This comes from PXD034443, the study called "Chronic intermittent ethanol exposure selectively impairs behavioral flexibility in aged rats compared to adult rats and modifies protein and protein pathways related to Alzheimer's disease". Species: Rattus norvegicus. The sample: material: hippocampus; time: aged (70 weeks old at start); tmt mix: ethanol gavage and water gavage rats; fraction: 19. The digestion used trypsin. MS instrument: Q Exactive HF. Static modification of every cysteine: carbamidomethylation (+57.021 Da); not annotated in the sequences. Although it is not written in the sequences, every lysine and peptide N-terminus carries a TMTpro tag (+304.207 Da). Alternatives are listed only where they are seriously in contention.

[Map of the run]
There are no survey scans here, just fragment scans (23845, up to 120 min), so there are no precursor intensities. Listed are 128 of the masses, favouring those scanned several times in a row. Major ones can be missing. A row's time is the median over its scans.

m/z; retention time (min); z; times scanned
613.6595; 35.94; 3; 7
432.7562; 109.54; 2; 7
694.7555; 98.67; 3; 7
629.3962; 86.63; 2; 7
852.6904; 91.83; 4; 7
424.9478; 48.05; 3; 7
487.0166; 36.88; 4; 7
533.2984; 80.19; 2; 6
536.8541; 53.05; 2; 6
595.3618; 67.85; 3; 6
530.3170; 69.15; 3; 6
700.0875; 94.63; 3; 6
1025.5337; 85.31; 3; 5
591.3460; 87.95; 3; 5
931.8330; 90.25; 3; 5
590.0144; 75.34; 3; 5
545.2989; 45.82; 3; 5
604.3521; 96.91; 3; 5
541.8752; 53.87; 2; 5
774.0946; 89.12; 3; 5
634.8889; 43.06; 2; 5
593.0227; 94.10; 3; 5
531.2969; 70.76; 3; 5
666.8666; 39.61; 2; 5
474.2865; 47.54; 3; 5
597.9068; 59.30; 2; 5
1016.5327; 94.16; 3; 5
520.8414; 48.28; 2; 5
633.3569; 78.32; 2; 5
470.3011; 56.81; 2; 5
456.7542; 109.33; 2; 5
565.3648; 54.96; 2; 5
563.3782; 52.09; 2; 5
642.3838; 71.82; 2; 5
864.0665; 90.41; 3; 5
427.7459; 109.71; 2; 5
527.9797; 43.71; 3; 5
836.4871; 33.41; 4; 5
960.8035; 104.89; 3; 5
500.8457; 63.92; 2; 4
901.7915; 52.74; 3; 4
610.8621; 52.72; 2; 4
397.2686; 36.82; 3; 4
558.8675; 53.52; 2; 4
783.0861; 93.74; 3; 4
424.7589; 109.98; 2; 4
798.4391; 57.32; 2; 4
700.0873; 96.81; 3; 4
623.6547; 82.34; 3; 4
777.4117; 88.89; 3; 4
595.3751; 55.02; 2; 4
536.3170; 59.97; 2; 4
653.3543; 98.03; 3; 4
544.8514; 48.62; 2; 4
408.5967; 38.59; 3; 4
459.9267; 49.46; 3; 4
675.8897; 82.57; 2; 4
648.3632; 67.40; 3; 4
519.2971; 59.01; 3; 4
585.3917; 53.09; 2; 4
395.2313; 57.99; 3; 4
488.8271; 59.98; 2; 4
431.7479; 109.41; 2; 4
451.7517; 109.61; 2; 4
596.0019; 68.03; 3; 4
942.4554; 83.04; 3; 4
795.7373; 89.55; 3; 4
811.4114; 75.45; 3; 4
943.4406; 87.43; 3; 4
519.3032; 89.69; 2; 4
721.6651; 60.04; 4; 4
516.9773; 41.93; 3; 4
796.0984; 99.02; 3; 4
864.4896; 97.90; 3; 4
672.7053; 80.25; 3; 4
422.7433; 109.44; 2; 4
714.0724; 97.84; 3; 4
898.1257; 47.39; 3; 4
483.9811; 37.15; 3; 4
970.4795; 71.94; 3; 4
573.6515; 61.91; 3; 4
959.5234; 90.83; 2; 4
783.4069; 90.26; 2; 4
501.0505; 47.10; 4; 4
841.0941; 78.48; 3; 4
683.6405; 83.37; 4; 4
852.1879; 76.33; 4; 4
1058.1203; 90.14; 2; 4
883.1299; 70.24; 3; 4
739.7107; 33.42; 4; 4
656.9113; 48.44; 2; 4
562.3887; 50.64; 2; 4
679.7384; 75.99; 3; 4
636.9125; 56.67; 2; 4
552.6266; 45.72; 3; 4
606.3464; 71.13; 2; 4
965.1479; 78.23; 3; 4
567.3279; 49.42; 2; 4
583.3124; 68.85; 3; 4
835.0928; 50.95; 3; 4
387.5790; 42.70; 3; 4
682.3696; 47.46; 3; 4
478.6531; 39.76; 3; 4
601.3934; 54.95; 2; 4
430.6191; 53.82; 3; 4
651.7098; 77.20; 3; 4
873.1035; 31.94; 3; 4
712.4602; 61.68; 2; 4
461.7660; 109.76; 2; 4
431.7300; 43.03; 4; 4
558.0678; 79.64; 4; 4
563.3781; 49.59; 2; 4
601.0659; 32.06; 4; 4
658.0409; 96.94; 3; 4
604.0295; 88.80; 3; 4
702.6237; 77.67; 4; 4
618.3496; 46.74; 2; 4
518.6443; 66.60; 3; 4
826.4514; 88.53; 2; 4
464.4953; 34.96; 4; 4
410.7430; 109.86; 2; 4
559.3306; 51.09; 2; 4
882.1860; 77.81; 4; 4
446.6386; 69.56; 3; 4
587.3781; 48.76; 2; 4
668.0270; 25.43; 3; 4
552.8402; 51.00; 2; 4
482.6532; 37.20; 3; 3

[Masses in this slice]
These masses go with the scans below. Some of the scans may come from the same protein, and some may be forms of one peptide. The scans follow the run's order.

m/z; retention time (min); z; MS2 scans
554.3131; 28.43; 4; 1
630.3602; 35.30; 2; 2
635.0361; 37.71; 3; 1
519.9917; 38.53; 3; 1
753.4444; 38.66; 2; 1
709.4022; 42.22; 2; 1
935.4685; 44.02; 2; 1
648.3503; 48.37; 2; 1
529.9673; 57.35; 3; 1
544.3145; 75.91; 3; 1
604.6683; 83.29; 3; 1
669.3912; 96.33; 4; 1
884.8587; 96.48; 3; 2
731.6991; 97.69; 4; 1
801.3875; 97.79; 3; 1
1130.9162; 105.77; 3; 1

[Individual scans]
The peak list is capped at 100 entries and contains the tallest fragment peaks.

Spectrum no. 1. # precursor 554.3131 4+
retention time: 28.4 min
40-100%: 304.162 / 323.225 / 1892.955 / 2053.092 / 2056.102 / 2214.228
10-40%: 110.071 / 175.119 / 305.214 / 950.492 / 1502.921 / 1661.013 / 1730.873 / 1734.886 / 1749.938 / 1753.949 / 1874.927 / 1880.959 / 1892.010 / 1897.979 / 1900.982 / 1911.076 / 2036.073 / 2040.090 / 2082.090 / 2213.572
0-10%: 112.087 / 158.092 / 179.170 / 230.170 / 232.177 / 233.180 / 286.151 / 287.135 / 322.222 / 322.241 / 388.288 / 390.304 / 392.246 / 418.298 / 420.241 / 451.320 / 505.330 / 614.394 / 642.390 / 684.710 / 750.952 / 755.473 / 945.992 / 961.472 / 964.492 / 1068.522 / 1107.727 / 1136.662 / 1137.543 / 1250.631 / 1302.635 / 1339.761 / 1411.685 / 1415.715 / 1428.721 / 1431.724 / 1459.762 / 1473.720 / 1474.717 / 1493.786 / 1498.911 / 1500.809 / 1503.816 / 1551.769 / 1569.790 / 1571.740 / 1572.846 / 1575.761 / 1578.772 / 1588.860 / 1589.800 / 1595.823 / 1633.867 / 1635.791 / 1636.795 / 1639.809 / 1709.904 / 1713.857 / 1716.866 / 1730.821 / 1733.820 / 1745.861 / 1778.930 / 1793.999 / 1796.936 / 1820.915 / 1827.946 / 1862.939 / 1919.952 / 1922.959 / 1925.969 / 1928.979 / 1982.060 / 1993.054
Matched peaks: 175.119 -> y1 | 1459.762 -> y9 | 1572.846 -> y10 | 1709.904 -> y11 | 1796.936 -> y12 | 418.298 -> b1 | 505.330 -> b2 | 642.390 -> b3 | 755.473 -> b4 | 158.092 -> y1-NH3 | 1778.930 -> y12-H2O | 390.304 -> a1 | 614.394 -> a3 | 2214.228 -> precursor | 110.071 -> imm(H) | 112.087 -> imm(R-NH3) | 305.214 -> tag ion
What it could be:
1. LSHIKRM(ox)VGDYDR (45%)
Protein: Occludin (Ocln, Q6P6T5), if the peptide is right

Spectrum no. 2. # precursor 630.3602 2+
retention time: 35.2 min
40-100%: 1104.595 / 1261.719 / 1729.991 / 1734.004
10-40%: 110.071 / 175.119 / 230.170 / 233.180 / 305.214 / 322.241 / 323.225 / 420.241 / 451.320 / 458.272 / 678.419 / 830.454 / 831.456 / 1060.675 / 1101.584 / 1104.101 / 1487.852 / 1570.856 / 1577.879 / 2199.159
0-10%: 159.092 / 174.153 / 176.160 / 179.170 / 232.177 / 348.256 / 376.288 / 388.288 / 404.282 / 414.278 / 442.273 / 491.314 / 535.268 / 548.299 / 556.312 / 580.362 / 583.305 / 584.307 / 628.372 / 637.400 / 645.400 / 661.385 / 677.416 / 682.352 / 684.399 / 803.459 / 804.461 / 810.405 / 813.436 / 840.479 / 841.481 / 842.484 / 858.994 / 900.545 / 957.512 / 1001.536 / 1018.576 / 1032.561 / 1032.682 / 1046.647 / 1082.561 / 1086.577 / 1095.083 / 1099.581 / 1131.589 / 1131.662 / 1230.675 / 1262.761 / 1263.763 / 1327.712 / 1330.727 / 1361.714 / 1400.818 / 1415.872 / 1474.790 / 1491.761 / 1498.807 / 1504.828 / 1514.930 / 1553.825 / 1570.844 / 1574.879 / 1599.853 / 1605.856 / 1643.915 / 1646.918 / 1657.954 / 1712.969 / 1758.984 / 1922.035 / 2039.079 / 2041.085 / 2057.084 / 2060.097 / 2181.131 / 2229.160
Matched peaks: none made
What it could be: none found

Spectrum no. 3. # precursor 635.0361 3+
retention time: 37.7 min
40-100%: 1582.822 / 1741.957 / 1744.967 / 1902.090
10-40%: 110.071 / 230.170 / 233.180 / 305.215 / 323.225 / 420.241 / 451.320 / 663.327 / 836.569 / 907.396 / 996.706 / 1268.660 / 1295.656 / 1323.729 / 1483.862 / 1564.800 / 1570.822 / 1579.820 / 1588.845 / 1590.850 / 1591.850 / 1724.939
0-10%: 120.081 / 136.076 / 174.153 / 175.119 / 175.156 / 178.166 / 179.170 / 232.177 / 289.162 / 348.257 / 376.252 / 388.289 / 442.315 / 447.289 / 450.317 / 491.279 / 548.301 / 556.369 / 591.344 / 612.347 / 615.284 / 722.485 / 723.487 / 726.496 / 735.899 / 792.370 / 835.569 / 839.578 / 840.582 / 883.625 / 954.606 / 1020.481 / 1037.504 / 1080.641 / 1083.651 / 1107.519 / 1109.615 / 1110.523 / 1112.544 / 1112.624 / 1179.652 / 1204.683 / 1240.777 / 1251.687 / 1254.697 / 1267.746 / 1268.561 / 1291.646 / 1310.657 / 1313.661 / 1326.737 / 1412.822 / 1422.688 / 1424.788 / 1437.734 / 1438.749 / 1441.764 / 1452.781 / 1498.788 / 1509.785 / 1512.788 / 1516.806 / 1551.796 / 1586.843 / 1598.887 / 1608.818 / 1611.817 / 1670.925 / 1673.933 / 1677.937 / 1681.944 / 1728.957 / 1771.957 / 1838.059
Matched peaks: 451.320 -> y1 | 883.625 -> y2 | 442.315 -> y2^2+ | 996.706 -> y3 | 556.369 -> y4^2+ | 1240.777 -> y5 | 1412.822 -> y7 | 1483.862 -> y8 | 420.241 -> b1 | 491.279 -> b2 | 548.301 -> b3 | 663.327 -> b4 | 792.370 -> b5 | 907.396 -> b6 | 1020.481 -> b7 | 1452.781 -> b8 | 1424.788 -> a8 | 305.215 -> tag ion
What it could be:
1. DAGDEDLKK (99%)
Protein: DnaJ homolog subfamily B member 14 (Dnajb14, A6HW09)

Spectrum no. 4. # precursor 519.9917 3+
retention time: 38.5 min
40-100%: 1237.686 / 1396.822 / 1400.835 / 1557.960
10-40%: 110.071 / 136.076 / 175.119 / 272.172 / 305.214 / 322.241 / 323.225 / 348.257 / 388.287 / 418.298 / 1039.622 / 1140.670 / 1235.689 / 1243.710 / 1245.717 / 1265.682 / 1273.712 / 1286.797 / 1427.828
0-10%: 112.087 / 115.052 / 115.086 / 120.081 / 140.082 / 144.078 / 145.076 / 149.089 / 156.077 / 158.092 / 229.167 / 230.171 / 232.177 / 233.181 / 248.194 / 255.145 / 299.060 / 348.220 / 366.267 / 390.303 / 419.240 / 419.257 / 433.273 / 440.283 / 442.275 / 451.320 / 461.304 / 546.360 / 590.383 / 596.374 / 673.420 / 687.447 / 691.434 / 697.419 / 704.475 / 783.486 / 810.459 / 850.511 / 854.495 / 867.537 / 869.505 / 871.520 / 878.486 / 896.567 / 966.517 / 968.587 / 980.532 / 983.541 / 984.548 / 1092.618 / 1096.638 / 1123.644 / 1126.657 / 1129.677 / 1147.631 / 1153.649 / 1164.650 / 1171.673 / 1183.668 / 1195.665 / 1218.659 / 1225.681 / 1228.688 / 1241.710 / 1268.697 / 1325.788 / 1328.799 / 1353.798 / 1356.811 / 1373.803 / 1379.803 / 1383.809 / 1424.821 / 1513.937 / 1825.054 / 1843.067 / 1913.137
Matched peaks: 175.119 -> y1 | 272.172 -> y2 | 704.475 -> y3 | 867.537 -> y4 | 968.587 -> y5 | 1039.622 -> y6 | 1140.670 -> y7 | 418.298 -> b1 | 590.383 -> b3 | 691.434 -> b4 | 854.495 -> b5 | 1286.797 -> b6 | 158.092 -> y1-NH3 | 255.145 -> y2-NH3 | 687.447 -> y3-NH3 | 850.511 -> y4-NH3 | 1123.644 -> y7-NH3 | 673.420 -> b4-H2O | 390.303 -> a1 | 1557.960 -> precursor | 112.087 -> imm(R-NH3) | 136.076 -> imm(Y) | 305.214 -> tag ion
What it could be:
1. ITATYKPR (99%)
Protein: Basement membrane-specific heparan sulfate proteoglycan core protein (Lama1, D4A409)

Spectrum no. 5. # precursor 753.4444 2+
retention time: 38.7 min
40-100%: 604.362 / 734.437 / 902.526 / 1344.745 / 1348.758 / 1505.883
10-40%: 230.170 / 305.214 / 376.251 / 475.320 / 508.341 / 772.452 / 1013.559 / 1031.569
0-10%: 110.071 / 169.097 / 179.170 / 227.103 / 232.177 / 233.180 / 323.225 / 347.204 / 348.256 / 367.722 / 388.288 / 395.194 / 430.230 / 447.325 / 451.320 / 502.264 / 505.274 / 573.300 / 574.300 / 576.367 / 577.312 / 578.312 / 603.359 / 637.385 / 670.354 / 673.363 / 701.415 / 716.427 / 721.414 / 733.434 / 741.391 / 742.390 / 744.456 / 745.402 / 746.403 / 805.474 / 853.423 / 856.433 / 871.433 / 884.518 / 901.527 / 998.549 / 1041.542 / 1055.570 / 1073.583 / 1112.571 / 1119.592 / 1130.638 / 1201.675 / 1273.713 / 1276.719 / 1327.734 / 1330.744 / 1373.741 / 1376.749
Matched peaks: 451.320 -> y1 | 508.341 -> y2 | 637.385 -> y3 | 734.437 -> y4 | 367.722 -> y4^2+ | 805.474 -> y5 | 902.526 -> y6 | 1031.569 -> y7 | 1130.638 -> y8 | 376.251 -> b1 | 475.320 -> b2 | 604.362 -> b3 | 701.415 -> b4 | 772.452 -> b5 | 998.549 -> b7 | 1055.570 -> b8 | 716.427 -> y4-H2O | 884.518 -> y6-H2O | 1013.559 -> y7-H2O | 348.256 -> a1 | 447.325 -> a2 | 576.367 -> a3 | 744.456 -> a5 | 1505.883 -> precursor | 169.097 -> internal PA | 227.103 -> internal EP | 395.194 -> internal EPAP | 305.214 -> tag ion
What it could be:
1. AVEPAPEGK (99%)
Protein: Basement membrane-specific heparan sulfate proteoglycan core protein (Lama1, D4A409)

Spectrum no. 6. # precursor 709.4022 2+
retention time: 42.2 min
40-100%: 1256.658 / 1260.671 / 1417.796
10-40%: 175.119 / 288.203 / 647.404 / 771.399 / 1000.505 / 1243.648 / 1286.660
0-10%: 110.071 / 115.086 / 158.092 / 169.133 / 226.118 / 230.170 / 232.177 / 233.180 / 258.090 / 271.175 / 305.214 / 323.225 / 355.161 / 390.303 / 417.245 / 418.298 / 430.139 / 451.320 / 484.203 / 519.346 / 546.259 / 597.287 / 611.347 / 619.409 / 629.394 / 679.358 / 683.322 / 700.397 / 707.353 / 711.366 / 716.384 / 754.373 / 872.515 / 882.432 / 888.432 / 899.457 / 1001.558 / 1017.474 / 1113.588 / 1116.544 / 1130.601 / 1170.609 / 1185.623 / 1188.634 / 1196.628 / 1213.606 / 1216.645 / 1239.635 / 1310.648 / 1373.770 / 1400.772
Matched peaks: 175.119 -> y1 | 288.203 -> y2 | 417.245 -> y3 | 771.399 -> y6 | 899.457 -> y7 | 1000.505 -> y8 | 418.298 -> b1 | 519.346 -> b2 | 647.404 -> b3 | 872.515 -> b5 | 1001.558 -> b6 | 1130.601 -> b7 | 158.092 -> y1-NH3 | 271.175 -> y2-NH3 | 754.373 -> y6-NH3 | 882.432 -> y7-NH3 | 629.394 -> b3-H2O | 390.303 -> a1 | 619.409 -> a3 | 700.397 -> precursor-H2O^2+ | 1417.796 -> precursor | 355.161 -> internal PQE | 484.203 -> internal PQEE | 597.287 -> internal PQEEI | 305.214 -> tag ion
What it could be:
1. LTQPQEEIR (99%)
Protein: Extracellular leucine-rich repeat and fibronectin type III domain containing 1 (Elfn1, D3ZZ44)
Looks chimeric with: SEGEPCGDEGAEPPVEGDIHYQR, 4+, precursor 708.82. Ions: 707.353 -> b4 | 716.384 -> y5 | 888.432 -> y7 | 1017.474 -> y8 | 1116.544 -> y9 | 1310.648 -> y11

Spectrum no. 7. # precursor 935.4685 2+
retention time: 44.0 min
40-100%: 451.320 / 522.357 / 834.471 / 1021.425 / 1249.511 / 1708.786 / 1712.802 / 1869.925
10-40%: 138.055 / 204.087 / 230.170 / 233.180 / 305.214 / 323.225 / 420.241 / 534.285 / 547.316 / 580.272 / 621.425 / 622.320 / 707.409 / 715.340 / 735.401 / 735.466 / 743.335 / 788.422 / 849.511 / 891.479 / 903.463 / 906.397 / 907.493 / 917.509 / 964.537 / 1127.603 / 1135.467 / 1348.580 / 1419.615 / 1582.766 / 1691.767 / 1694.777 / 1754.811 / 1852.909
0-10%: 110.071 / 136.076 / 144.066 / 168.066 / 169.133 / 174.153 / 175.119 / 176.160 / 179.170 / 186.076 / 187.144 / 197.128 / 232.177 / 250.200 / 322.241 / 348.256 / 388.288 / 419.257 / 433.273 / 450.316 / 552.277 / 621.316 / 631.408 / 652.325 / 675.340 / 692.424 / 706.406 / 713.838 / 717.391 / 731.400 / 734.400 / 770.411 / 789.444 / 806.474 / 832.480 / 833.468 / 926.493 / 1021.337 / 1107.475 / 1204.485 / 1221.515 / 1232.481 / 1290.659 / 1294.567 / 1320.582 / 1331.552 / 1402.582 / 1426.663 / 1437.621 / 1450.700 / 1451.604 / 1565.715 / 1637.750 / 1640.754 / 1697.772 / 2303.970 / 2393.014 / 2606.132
Matched peaks: 451.320 -> y1 | 522.357 -> y2 | 621.425 -> y3 | 735.466 -> y4 | 849.511 -> y5 | 964.537 -> y6 | 1127.603 -> y7 | 1290.659 -> y8 | 1450.700 -> y9 | 420.241 -> b1 | 580.272 -> b2 | 743.335 -> b3 | 906.397 -> b4 | 1021.425 -> b5 | 1135.467 -> b6 | 1249.511 -> b7 | 1348.580 -> b8 | 1419.615 -> b9 | 832.480 -> y5-NH3 | 1232.481 -> b7-NH3 | 1331.552 -> b8-NH3 | 1402.582 -> b9-NH3 | 552.277 -> a2 | 715.340 -> a3 | 1107.475 -> a6 | 1221.515 -> a7 | 1320.582 -> a8 | 1869.925 -> precursor | 136.076 -> imm(Y) | 305.214 -> tag ion
What it could be:
1. DCYYDNNVAK (99%)
Protein: Basement membrane-specific heparan sulfate proteoglycan core protein (Lama1, D4A409)

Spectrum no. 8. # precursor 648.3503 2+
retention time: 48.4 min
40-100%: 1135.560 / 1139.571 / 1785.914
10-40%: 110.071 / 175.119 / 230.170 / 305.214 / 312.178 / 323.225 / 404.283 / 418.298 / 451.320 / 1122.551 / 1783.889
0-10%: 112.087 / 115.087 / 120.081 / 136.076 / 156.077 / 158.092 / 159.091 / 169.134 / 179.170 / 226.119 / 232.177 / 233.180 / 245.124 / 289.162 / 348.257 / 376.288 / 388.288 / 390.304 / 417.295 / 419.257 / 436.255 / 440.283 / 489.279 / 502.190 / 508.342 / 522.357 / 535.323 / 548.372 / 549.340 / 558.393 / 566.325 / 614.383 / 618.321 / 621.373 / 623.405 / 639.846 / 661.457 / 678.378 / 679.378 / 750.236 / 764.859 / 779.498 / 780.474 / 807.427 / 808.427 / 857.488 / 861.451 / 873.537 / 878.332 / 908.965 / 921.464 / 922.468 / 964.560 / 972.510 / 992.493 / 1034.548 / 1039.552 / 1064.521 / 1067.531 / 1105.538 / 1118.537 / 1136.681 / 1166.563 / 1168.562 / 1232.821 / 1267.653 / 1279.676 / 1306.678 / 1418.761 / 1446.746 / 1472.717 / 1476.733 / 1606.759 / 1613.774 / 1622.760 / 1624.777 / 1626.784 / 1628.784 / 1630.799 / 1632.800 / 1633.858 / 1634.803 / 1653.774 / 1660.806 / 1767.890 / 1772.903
Matched peaks: 175.119 -> y1 | 489.279 -> y4 | 618.321 -> y5 | 436.255 -> b1 | 549.340 -> b2 | 678.378 -> b3 | 807.427 -> b4 | 921.464 -> b5 | 1034.548 -> b6 | 158.092 -> y1-NH3 | 245.124 -> y2-NH3 | 112.087 -> imm(R-NH3) | 305.214 -> tag ion
What it could be:
1. MLEENLSR (90%)
Protein: Basement membrane-specific heparan sulfate proteoglycan core protein (Lama1, D4A409)

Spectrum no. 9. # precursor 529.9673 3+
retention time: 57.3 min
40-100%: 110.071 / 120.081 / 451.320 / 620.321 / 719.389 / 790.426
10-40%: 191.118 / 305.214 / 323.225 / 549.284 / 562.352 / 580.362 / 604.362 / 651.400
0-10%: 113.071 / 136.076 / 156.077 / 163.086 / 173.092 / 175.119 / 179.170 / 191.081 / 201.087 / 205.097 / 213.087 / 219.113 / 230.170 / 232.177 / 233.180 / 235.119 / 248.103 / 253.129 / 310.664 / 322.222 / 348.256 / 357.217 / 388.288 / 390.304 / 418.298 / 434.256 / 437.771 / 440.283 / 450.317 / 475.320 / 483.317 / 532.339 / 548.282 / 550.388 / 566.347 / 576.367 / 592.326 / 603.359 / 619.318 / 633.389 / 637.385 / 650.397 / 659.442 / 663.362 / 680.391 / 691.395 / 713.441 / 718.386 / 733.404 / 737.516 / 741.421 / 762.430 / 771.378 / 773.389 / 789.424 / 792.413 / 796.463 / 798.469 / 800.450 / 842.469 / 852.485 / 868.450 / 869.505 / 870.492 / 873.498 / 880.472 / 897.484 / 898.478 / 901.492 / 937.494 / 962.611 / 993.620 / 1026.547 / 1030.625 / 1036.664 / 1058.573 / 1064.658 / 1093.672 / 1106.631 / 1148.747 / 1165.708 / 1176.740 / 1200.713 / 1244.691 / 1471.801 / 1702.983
Matched peaks: 451.320 -> y1 | 580.362 -> y2 | 651.400 -> y3 | 798.469 -> y4 | 869.505 -> y5 | 434.256 -> b1 | 549.284 -> b2 | 620.321 -> b3 | 719.389 -> b4 | 790.426 -> b5 | 937.494 -> b6 | 562.352 -> y2-H2O | 633.389 -> y3-H2O | 852.485 -> y5-NH3 | 592.326 -> a3 | 691.395 -> a4 | 762.430 -> a5 | 173.092 -> internal AE-CO | 191.118 -> internal AF-CO | 201.087 -> internal AE | 219.113 -> internal AF | 120.081 -> imm(F) | 305.214 -> tag ion
What it could be:
1. EDAVAFAEK (99%)
Protein: NADH dehydrogenase [ubiquinone] iron-sulfur protein 4, mitochondrial (Ndufs4, Q5XIF3)

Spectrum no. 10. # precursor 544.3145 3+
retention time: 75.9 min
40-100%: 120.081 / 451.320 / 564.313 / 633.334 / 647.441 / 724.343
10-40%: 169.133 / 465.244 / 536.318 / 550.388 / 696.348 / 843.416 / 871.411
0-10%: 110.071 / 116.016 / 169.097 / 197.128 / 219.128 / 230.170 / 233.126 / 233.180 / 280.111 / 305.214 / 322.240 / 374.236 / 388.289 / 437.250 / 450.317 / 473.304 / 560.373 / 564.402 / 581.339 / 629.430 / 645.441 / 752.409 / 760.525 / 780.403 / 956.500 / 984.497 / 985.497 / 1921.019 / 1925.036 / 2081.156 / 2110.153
Matched peaks: 451.320 -> y1 | 550.388 -> y2 | 647.441 -> y3 | 760.525 -> y4 | 465.244 -> b1 | 564.313 -> b2 | 724.343 -> b3 | 871.411 -> b4 | 984.497 -> b5 | 629.430 -> y3-H2O | 437.250 -> a1 | 536.318 -> a2 | 696.348 -> a3 | 843.416 -> a4 | 956.500 -> a5 | 169.133 -> internal PV-CO | 197.128 -> internal PV | 120.081 -> imm(F) | 305.214 -> tag ion
What it could be:
1. CVCFLPVK (99%)
Protein: Trimeric intracellular cation channel type A (Tmem38a, A6ZIQ8)

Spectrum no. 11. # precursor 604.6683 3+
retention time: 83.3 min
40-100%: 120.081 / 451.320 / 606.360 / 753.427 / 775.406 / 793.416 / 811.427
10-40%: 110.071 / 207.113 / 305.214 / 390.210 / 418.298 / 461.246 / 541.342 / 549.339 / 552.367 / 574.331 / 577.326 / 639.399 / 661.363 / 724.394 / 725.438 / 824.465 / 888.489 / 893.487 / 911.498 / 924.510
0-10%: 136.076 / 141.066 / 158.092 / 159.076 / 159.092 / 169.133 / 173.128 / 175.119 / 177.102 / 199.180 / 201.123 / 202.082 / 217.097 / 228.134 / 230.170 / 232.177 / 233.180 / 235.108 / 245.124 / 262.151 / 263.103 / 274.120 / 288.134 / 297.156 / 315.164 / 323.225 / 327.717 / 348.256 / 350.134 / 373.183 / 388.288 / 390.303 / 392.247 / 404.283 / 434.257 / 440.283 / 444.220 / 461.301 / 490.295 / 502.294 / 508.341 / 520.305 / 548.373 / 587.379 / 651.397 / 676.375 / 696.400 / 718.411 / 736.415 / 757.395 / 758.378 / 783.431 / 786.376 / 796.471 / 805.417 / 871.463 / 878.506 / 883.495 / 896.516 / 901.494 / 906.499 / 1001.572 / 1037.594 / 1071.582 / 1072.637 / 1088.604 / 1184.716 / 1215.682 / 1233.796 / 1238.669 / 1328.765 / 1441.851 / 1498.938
Matched peaks: 175.119 -> y1 | 262.151 -> y2 | 390.210 -> y4 | 461.246 -> y5 | 574.331 -> y6 | 661.363 -> y7 | 775.406 -> y8 | 888.489 -> y9 | 1001.572 -> y10 | 1088.604 -> y11 | 392.247 -> b1 | 520.305 -> b2 | 577.326 -> b3 | 724.394 -> b4 | 811.427 -> b5 | 924.510 -> b6 | 1037.594 -> b7 | 1238.669 -> b9 | 158.092 -> y1-NH3 | 245.124 -> y2-NH3 | 373.183 -> y4-NH3 | 444.220 -> y5-NH3 | 757.395 -> y8-H2O | 758.378 -> y8-NH3 | 871.463 -> y9-NH3 | 1071.582 -> y11-NH3 | 502.294 -> b2-H2O | 793.416 -> b5-H2O | 906.499 -> b6-H2O | 696.400 -> a4 | 783.431 -> a5 | 896.516 -> a6 | 141.066 -> internal AS-H2O | 159.076 -> internal AS | 173.128 -> internal SL-CO | 201.123 -> internal SL | 202.082 -> internal NS | 207.113 -> internal FS-CO | 217.097 -> internal FS-H2O | 228.134 -> internal LN | 235.108 -> internal FS | 297.156 -> internal LNS-H2O | 315.164 -> internal LNS | 120.081 -> imm(F) | 305.214 -> tag ion
What it could be:
1. SQGFSLLNSLAGASR (99%)
Protein: Alpha- and gamma-adaptin-binding protein p34 (Aagab, Q9R0Z7)

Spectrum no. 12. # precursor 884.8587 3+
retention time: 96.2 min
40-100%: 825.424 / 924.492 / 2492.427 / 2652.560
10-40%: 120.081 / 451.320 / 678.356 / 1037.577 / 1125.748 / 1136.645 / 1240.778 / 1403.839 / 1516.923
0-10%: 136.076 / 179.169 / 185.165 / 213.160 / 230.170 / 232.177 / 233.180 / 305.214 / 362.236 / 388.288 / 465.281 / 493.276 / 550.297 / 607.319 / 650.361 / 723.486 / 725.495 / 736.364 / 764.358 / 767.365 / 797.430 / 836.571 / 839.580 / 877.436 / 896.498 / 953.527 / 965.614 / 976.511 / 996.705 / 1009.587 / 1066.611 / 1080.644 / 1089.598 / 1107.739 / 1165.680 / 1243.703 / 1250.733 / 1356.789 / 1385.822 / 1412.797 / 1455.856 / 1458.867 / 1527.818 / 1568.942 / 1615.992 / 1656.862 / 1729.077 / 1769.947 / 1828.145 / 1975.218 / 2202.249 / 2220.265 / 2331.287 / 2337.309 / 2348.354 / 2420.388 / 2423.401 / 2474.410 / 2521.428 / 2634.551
Matched peaks: 451.320 -> y1 | 996.705 -> y3 | 1125.748 -> y4 | 1240.778 -> y5 | 1403.839 -> y6 | 1516.923 -> y7 | 1615.992 -> y8 | 1729.077 -> y9 | 1828.145 -> y10 | 1975.218 -> y11 | 1080.644 -> y14^2+ | 362.236 -> b1 | 493.276 -> b2 | 550.297 -> b3 | 607.319 -> b4 | 678.356 -> b5 | 825.424 -> b6 | 924.492 -> b7 | 1037.577 -> b8 | 1136.645 -> b9 | 1412.797 -> b11 | 1527.818 -> b12 | 1656.862 -> b13 | 1769.947 -> b14 | 2202.249 -> b15 | 1107.739 -> y4-H2O | 1385.822 -> y6-H2O | 465.281 -> a2 | 650.361 -> a5 | 797.430 -> a6 | 896.498 -> a7 | 1009.587 -> a8 | 2652.560 -> precursor | 185.165 -> internal VL-CO | 213.160 -> internal VL | 120.081 -> imm(F) | 136.076 -> imm(Y) | 305.214 -> tag ion
What it could be:
1. GMGGAFVLVLYDEIKK (99%)
Protein: ADP/ATP translocase 1 (Slc25a4, Q05962) (or a close relative)

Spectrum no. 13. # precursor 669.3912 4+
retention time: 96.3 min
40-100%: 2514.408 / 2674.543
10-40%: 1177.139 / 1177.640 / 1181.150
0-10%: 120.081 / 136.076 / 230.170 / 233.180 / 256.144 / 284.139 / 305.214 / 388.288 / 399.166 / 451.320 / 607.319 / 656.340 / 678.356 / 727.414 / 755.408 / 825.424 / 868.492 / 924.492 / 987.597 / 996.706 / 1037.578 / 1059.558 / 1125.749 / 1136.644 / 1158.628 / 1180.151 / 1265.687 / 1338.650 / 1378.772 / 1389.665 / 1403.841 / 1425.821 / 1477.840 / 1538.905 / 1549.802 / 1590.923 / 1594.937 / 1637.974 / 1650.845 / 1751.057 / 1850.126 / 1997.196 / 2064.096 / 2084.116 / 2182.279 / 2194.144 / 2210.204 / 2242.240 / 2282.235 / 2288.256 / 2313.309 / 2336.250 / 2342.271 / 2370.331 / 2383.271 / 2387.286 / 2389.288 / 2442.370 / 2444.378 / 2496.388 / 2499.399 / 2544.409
Relative to scan 12, the neutral mass is about 21.98 Da heavier. Shared peaks include that scan's b5, b6, b7, b8, b9, y1, y3 and y4. Shifted by that mass: that scan's b12 to 1549.802, y6 to 1425.821, y7 to 1538.905, y8 to 1637.974, y9 to 1751.057.
Matched peaks: 451.320 -> y1 | 996.706 -> y3 | 1125.749 -> y4 | 1425.821 -> y6 | 1538.905 -> y7 | 1637.974 -> y8 | 1751.057 -> y9 | 1850.126 -> y10 | 1997.196 -> y11 | 2182.279 -> y14 | 2313.309 -> y15 | 607.319 -> b4 | 678.356 -> b5 | 825.424 -> b6 | 924.492 -> b7 | 1037.578 -> b8 | 1136.644 -> b9 | 1549.802 -> b12 | 2674.543 -> precursor | 120.081 -> imm(F) | 136.076 -> imm(Y) | 305.214 -> tag ion
What it could be:
1. GMGGAFVLVLYDEIKK plus a sodium ion in place of a proton (+21.982 Da), site not determined (90%)
Protein: ADP/ATP translocase 1 (Slc25a4, Q05962) (or a close relative)

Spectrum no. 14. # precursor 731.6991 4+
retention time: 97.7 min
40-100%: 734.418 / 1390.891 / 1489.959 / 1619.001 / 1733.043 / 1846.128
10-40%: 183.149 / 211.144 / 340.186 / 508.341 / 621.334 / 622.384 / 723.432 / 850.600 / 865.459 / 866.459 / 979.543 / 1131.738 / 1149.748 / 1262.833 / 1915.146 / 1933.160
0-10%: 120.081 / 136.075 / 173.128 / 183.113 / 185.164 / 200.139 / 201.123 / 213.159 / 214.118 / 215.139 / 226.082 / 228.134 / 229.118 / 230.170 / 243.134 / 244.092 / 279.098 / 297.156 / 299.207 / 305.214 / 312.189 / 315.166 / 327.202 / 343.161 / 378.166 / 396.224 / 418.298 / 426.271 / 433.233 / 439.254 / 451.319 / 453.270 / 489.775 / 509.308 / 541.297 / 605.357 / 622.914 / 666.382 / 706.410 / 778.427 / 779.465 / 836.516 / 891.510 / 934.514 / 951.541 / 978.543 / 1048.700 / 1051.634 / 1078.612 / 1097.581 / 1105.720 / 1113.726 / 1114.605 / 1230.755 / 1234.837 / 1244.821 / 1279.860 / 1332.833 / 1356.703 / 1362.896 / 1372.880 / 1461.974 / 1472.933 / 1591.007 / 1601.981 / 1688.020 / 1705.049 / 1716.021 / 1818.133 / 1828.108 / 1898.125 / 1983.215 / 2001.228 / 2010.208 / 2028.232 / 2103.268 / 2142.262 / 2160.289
Matched peaks: none made
What it could be: unknown

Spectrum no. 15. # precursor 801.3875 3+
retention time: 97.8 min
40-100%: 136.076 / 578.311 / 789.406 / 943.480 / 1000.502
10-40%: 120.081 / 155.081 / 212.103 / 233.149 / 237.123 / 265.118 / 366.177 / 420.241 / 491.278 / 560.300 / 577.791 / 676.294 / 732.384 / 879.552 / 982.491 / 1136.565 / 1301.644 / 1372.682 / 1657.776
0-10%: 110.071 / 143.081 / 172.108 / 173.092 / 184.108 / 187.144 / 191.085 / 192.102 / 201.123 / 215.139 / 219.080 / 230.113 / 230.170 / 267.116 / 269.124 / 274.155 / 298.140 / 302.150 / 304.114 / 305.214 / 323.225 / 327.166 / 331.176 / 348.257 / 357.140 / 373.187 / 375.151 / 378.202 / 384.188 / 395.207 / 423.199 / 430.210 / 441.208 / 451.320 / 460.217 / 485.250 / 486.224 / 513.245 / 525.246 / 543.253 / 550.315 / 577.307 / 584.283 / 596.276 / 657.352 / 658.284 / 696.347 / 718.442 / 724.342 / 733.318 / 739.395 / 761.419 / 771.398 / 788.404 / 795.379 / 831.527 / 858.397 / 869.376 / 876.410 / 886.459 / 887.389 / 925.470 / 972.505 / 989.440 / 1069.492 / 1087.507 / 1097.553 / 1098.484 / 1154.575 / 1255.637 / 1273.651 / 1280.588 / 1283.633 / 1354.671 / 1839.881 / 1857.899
Matched peaks: 233.149 -> y2 | 420.241 -> b1 | 491.278 -> b2 | 578.311 -> b3 | 732.384 -> b5 | 789.406 -> b6 | 886.459 -> b7 | 943.480 -> b8 | 1000.502 -> b9 | 1097.553 -> b10 | 1154.575 -> b11 | 1301.644 -> b12 | 1372.682 -> b13 | 215.139 -> y2-H2O | 378.202 -> y3-H2O | 596.276 -> y5-H2O | 560.300 -> b3-H2O | 657.352 -> b4-H2O | 771.398 -> b6-H2O | 925.470 -> b8-H2O | 982.491 -> b9-H2O | 1136.565 -> b11-H2O | 1283.633 -> b12-H2O | 1354.671 -> b13-H2O | 1657.776 -> b16-H2O | 1857.899 -> b18-H2O | 550.315 -> a3 | 972.505 -> a9 | 1273.651 -> a12 | 795.379 -> precursor-H2O^3+ | 155.081 -> internal PG | 191.085 -> internal SM-CO | 201.123 -> internal IS | 212.103 -> internal PGG | 219.080 -> internal SM | 237.123 -> internal YT-CO | 265.118 -> internal YT | 269.124 -> internal GGPG | 302.150 -> internal PGF | 304.114 -> internal STD | 366.177 -> internal PGGPG | 373.187 -> internal PGFA | 375.151 -> internal ASTD | 423.199 -> internal PGGPGG | 460.217 -> internal PGFAS | 513.245 -> internal PGGPGF | 120.081 -> imm(F) | 136.076 -> imm(Y) | 305.214 -> tag ion
What it could be:
1. DASPGGPGGPGFASTDISMYTL (99%)
Protein: Voltage-dependent calcium channel gamma-8 subunit (Cacng8, Q8VHW5)

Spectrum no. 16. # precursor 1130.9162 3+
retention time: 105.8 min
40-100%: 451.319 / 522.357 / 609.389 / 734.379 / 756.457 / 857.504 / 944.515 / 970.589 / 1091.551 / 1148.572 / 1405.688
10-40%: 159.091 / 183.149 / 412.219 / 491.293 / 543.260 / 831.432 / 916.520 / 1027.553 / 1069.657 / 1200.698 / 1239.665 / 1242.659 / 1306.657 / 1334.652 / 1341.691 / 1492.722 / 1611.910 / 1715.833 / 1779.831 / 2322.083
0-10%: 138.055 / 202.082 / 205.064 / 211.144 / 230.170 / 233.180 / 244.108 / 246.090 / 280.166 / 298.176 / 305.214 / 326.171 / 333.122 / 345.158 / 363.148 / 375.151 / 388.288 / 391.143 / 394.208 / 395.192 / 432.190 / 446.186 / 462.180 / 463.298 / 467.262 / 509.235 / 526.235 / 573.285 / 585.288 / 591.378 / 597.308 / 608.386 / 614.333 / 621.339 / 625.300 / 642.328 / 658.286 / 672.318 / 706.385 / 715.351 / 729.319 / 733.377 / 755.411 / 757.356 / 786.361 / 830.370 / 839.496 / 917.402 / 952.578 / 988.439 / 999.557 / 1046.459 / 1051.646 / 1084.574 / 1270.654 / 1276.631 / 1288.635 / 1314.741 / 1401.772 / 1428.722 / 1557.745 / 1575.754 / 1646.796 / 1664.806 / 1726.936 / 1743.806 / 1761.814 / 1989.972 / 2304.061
Matched peaks: 451.319 -> y1 | 522.357 -> y2 | 609.389 -> y3 | 756.457 -> y4 | 857.504 -> y5 | 970.589 -> y6 | 1069.657 -> y7 | 1200.698 -> y8 | 1314.741 -> y9 | 1401.772 -> y10 | 1611.910 -> y12 | 1726.936 -> y13 | 491.293 -> b1 | 734.379 -> b3 | 831.432 -> b4 | 944.515 -> b5 | 1091.551 -> b6 | 1148.572 -> b7 | 1334.652 -> b8 | 1405.688 -> b9 | 1492.722 -> b10 | 1664.806 -> b12 | 1779.831 -> b13 | 1989.972 -> b15 | 2322.083 -> b18 | 591.378 -> y3-H2O | 839.496 -> y5-H2O | 952.578 -> y6-H2O | 1051.646 -> y7-H2O | 1027.553 -> b6-CH4SO | 1084.574 -> b7-CH4SO | 1270.654 -> b8-CH4SO | 1341.691 -> b9-CH4SO | 1428.722 -> b10-CH4SO | 1575.754 -> b11-H2O | 1646.796 -> b12-H2O | 1715.833 -> b13-CH4SO | 1761.814 -> b13-H2O | 2304.061 -> b18-H2O | 463.298 -> a1 | 706.385 -> a3 | 916.520 -> a5 | 1306.657 -> a8 | 183.149 -> internal PL-CO | 202.082 -> internal SN | 205.064 -> internal M(ox)G | 211.144 -> internal PL | 244.108 -> internal GW | 246.090 -> internal NM | 280.166 -> internal PLS-H2O | 298.176 -> internal PLS | 326.171 -> internal DPL | 333.122 -> internal SNM | 345.158 -> internal WAS | 375.151 -> internal STAD | 391.143 -> internal M(ox)GW | 412.219 -> internal PLSN | 432.190 -> internal SNMV | 462.180 -> internal M(ox)GWA | 543.260 -> internal PLSNM | 642.328 -> internal PLSNMV | 672.318 -> internal PLM(ox)GWA | 159.091 -> imm(W) | 305.214 -> tag ion
What it could be:
1. WENPLM(ox)GWASTADPLSNMVLTFSAK (99%)
Protein: NADH dehydrogenase [ubiquinone] iron-sulfur protein 4, mitochondrial (Ndufs4, Q5XIF3)

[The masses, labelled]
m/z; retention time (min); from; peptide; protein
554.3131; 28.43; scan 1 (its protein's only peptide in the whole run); LSHIKRM(ox)VGDYDR (only a guess); Ocln, if the peptide is right (rests on one peptide)
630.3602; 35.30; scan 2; not assigned; -
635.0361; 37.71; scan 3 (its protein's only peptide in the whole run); DAGDEDLKK; Dnajb14 (rests on one peptide)
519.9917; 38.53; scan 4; ITATYKPR; Lama1
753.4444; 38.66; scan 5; AVEPAPEGK; Lama1
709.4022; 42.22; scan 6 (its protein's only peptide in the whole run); LTQPQEEIR; Elfn1 (rests on one peptide)
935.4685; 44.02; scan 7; DCYYDNNVAK; Lama1
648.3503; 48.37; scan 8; MLEENLSR; Lama1
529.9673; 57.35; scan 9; EDAVAFAEK; Ndufs4
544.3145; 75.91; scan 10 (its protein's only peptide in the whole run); CVCFLPVK; Tmem38a (rests on one peptide)
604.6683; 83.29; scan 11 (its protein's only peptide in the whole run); SQGFSLLNSLAGASR; Aagab (rests on one peptide)
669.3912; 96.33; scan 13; GMGGAFVLVLYDEIKK and a sodium ion in place of a proton (+21.982 Da), position not fixed by the fragments; Slc25a4 (or a close relative)
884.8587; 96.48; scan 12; GMGGAFVLVLYDEIKK; Slc25a4 (or a close relative)
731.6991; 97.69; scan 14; not assigned; -
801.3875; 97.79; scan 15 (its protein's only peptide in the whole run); DASPGGPGGPGFASTDISMYTL; Cacng8 (rests on one peptide)
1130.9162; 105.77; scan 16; WENPLM(ox)GWASTADPLSNMVLTFSAK; Ndufs4

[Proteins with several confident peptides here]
- Scans 4, 5, 7 and 8: 4 peptides of Basement membrane-specific heparan sulfate proteoglycan core protein (Lama1, D4A409). These scans cover residues 342-351, 1353-1361, 2097-2104 and 2968-2975 of its 3083 residues.
- Scans 9 and 16: 2 peptides of NADH dehydrogenase [ubiquinone] iron-sulfur protein 4, mitochondrial (Ndufs4, Q5XIF3). These scans cover residues 107-140 of its 175 residues.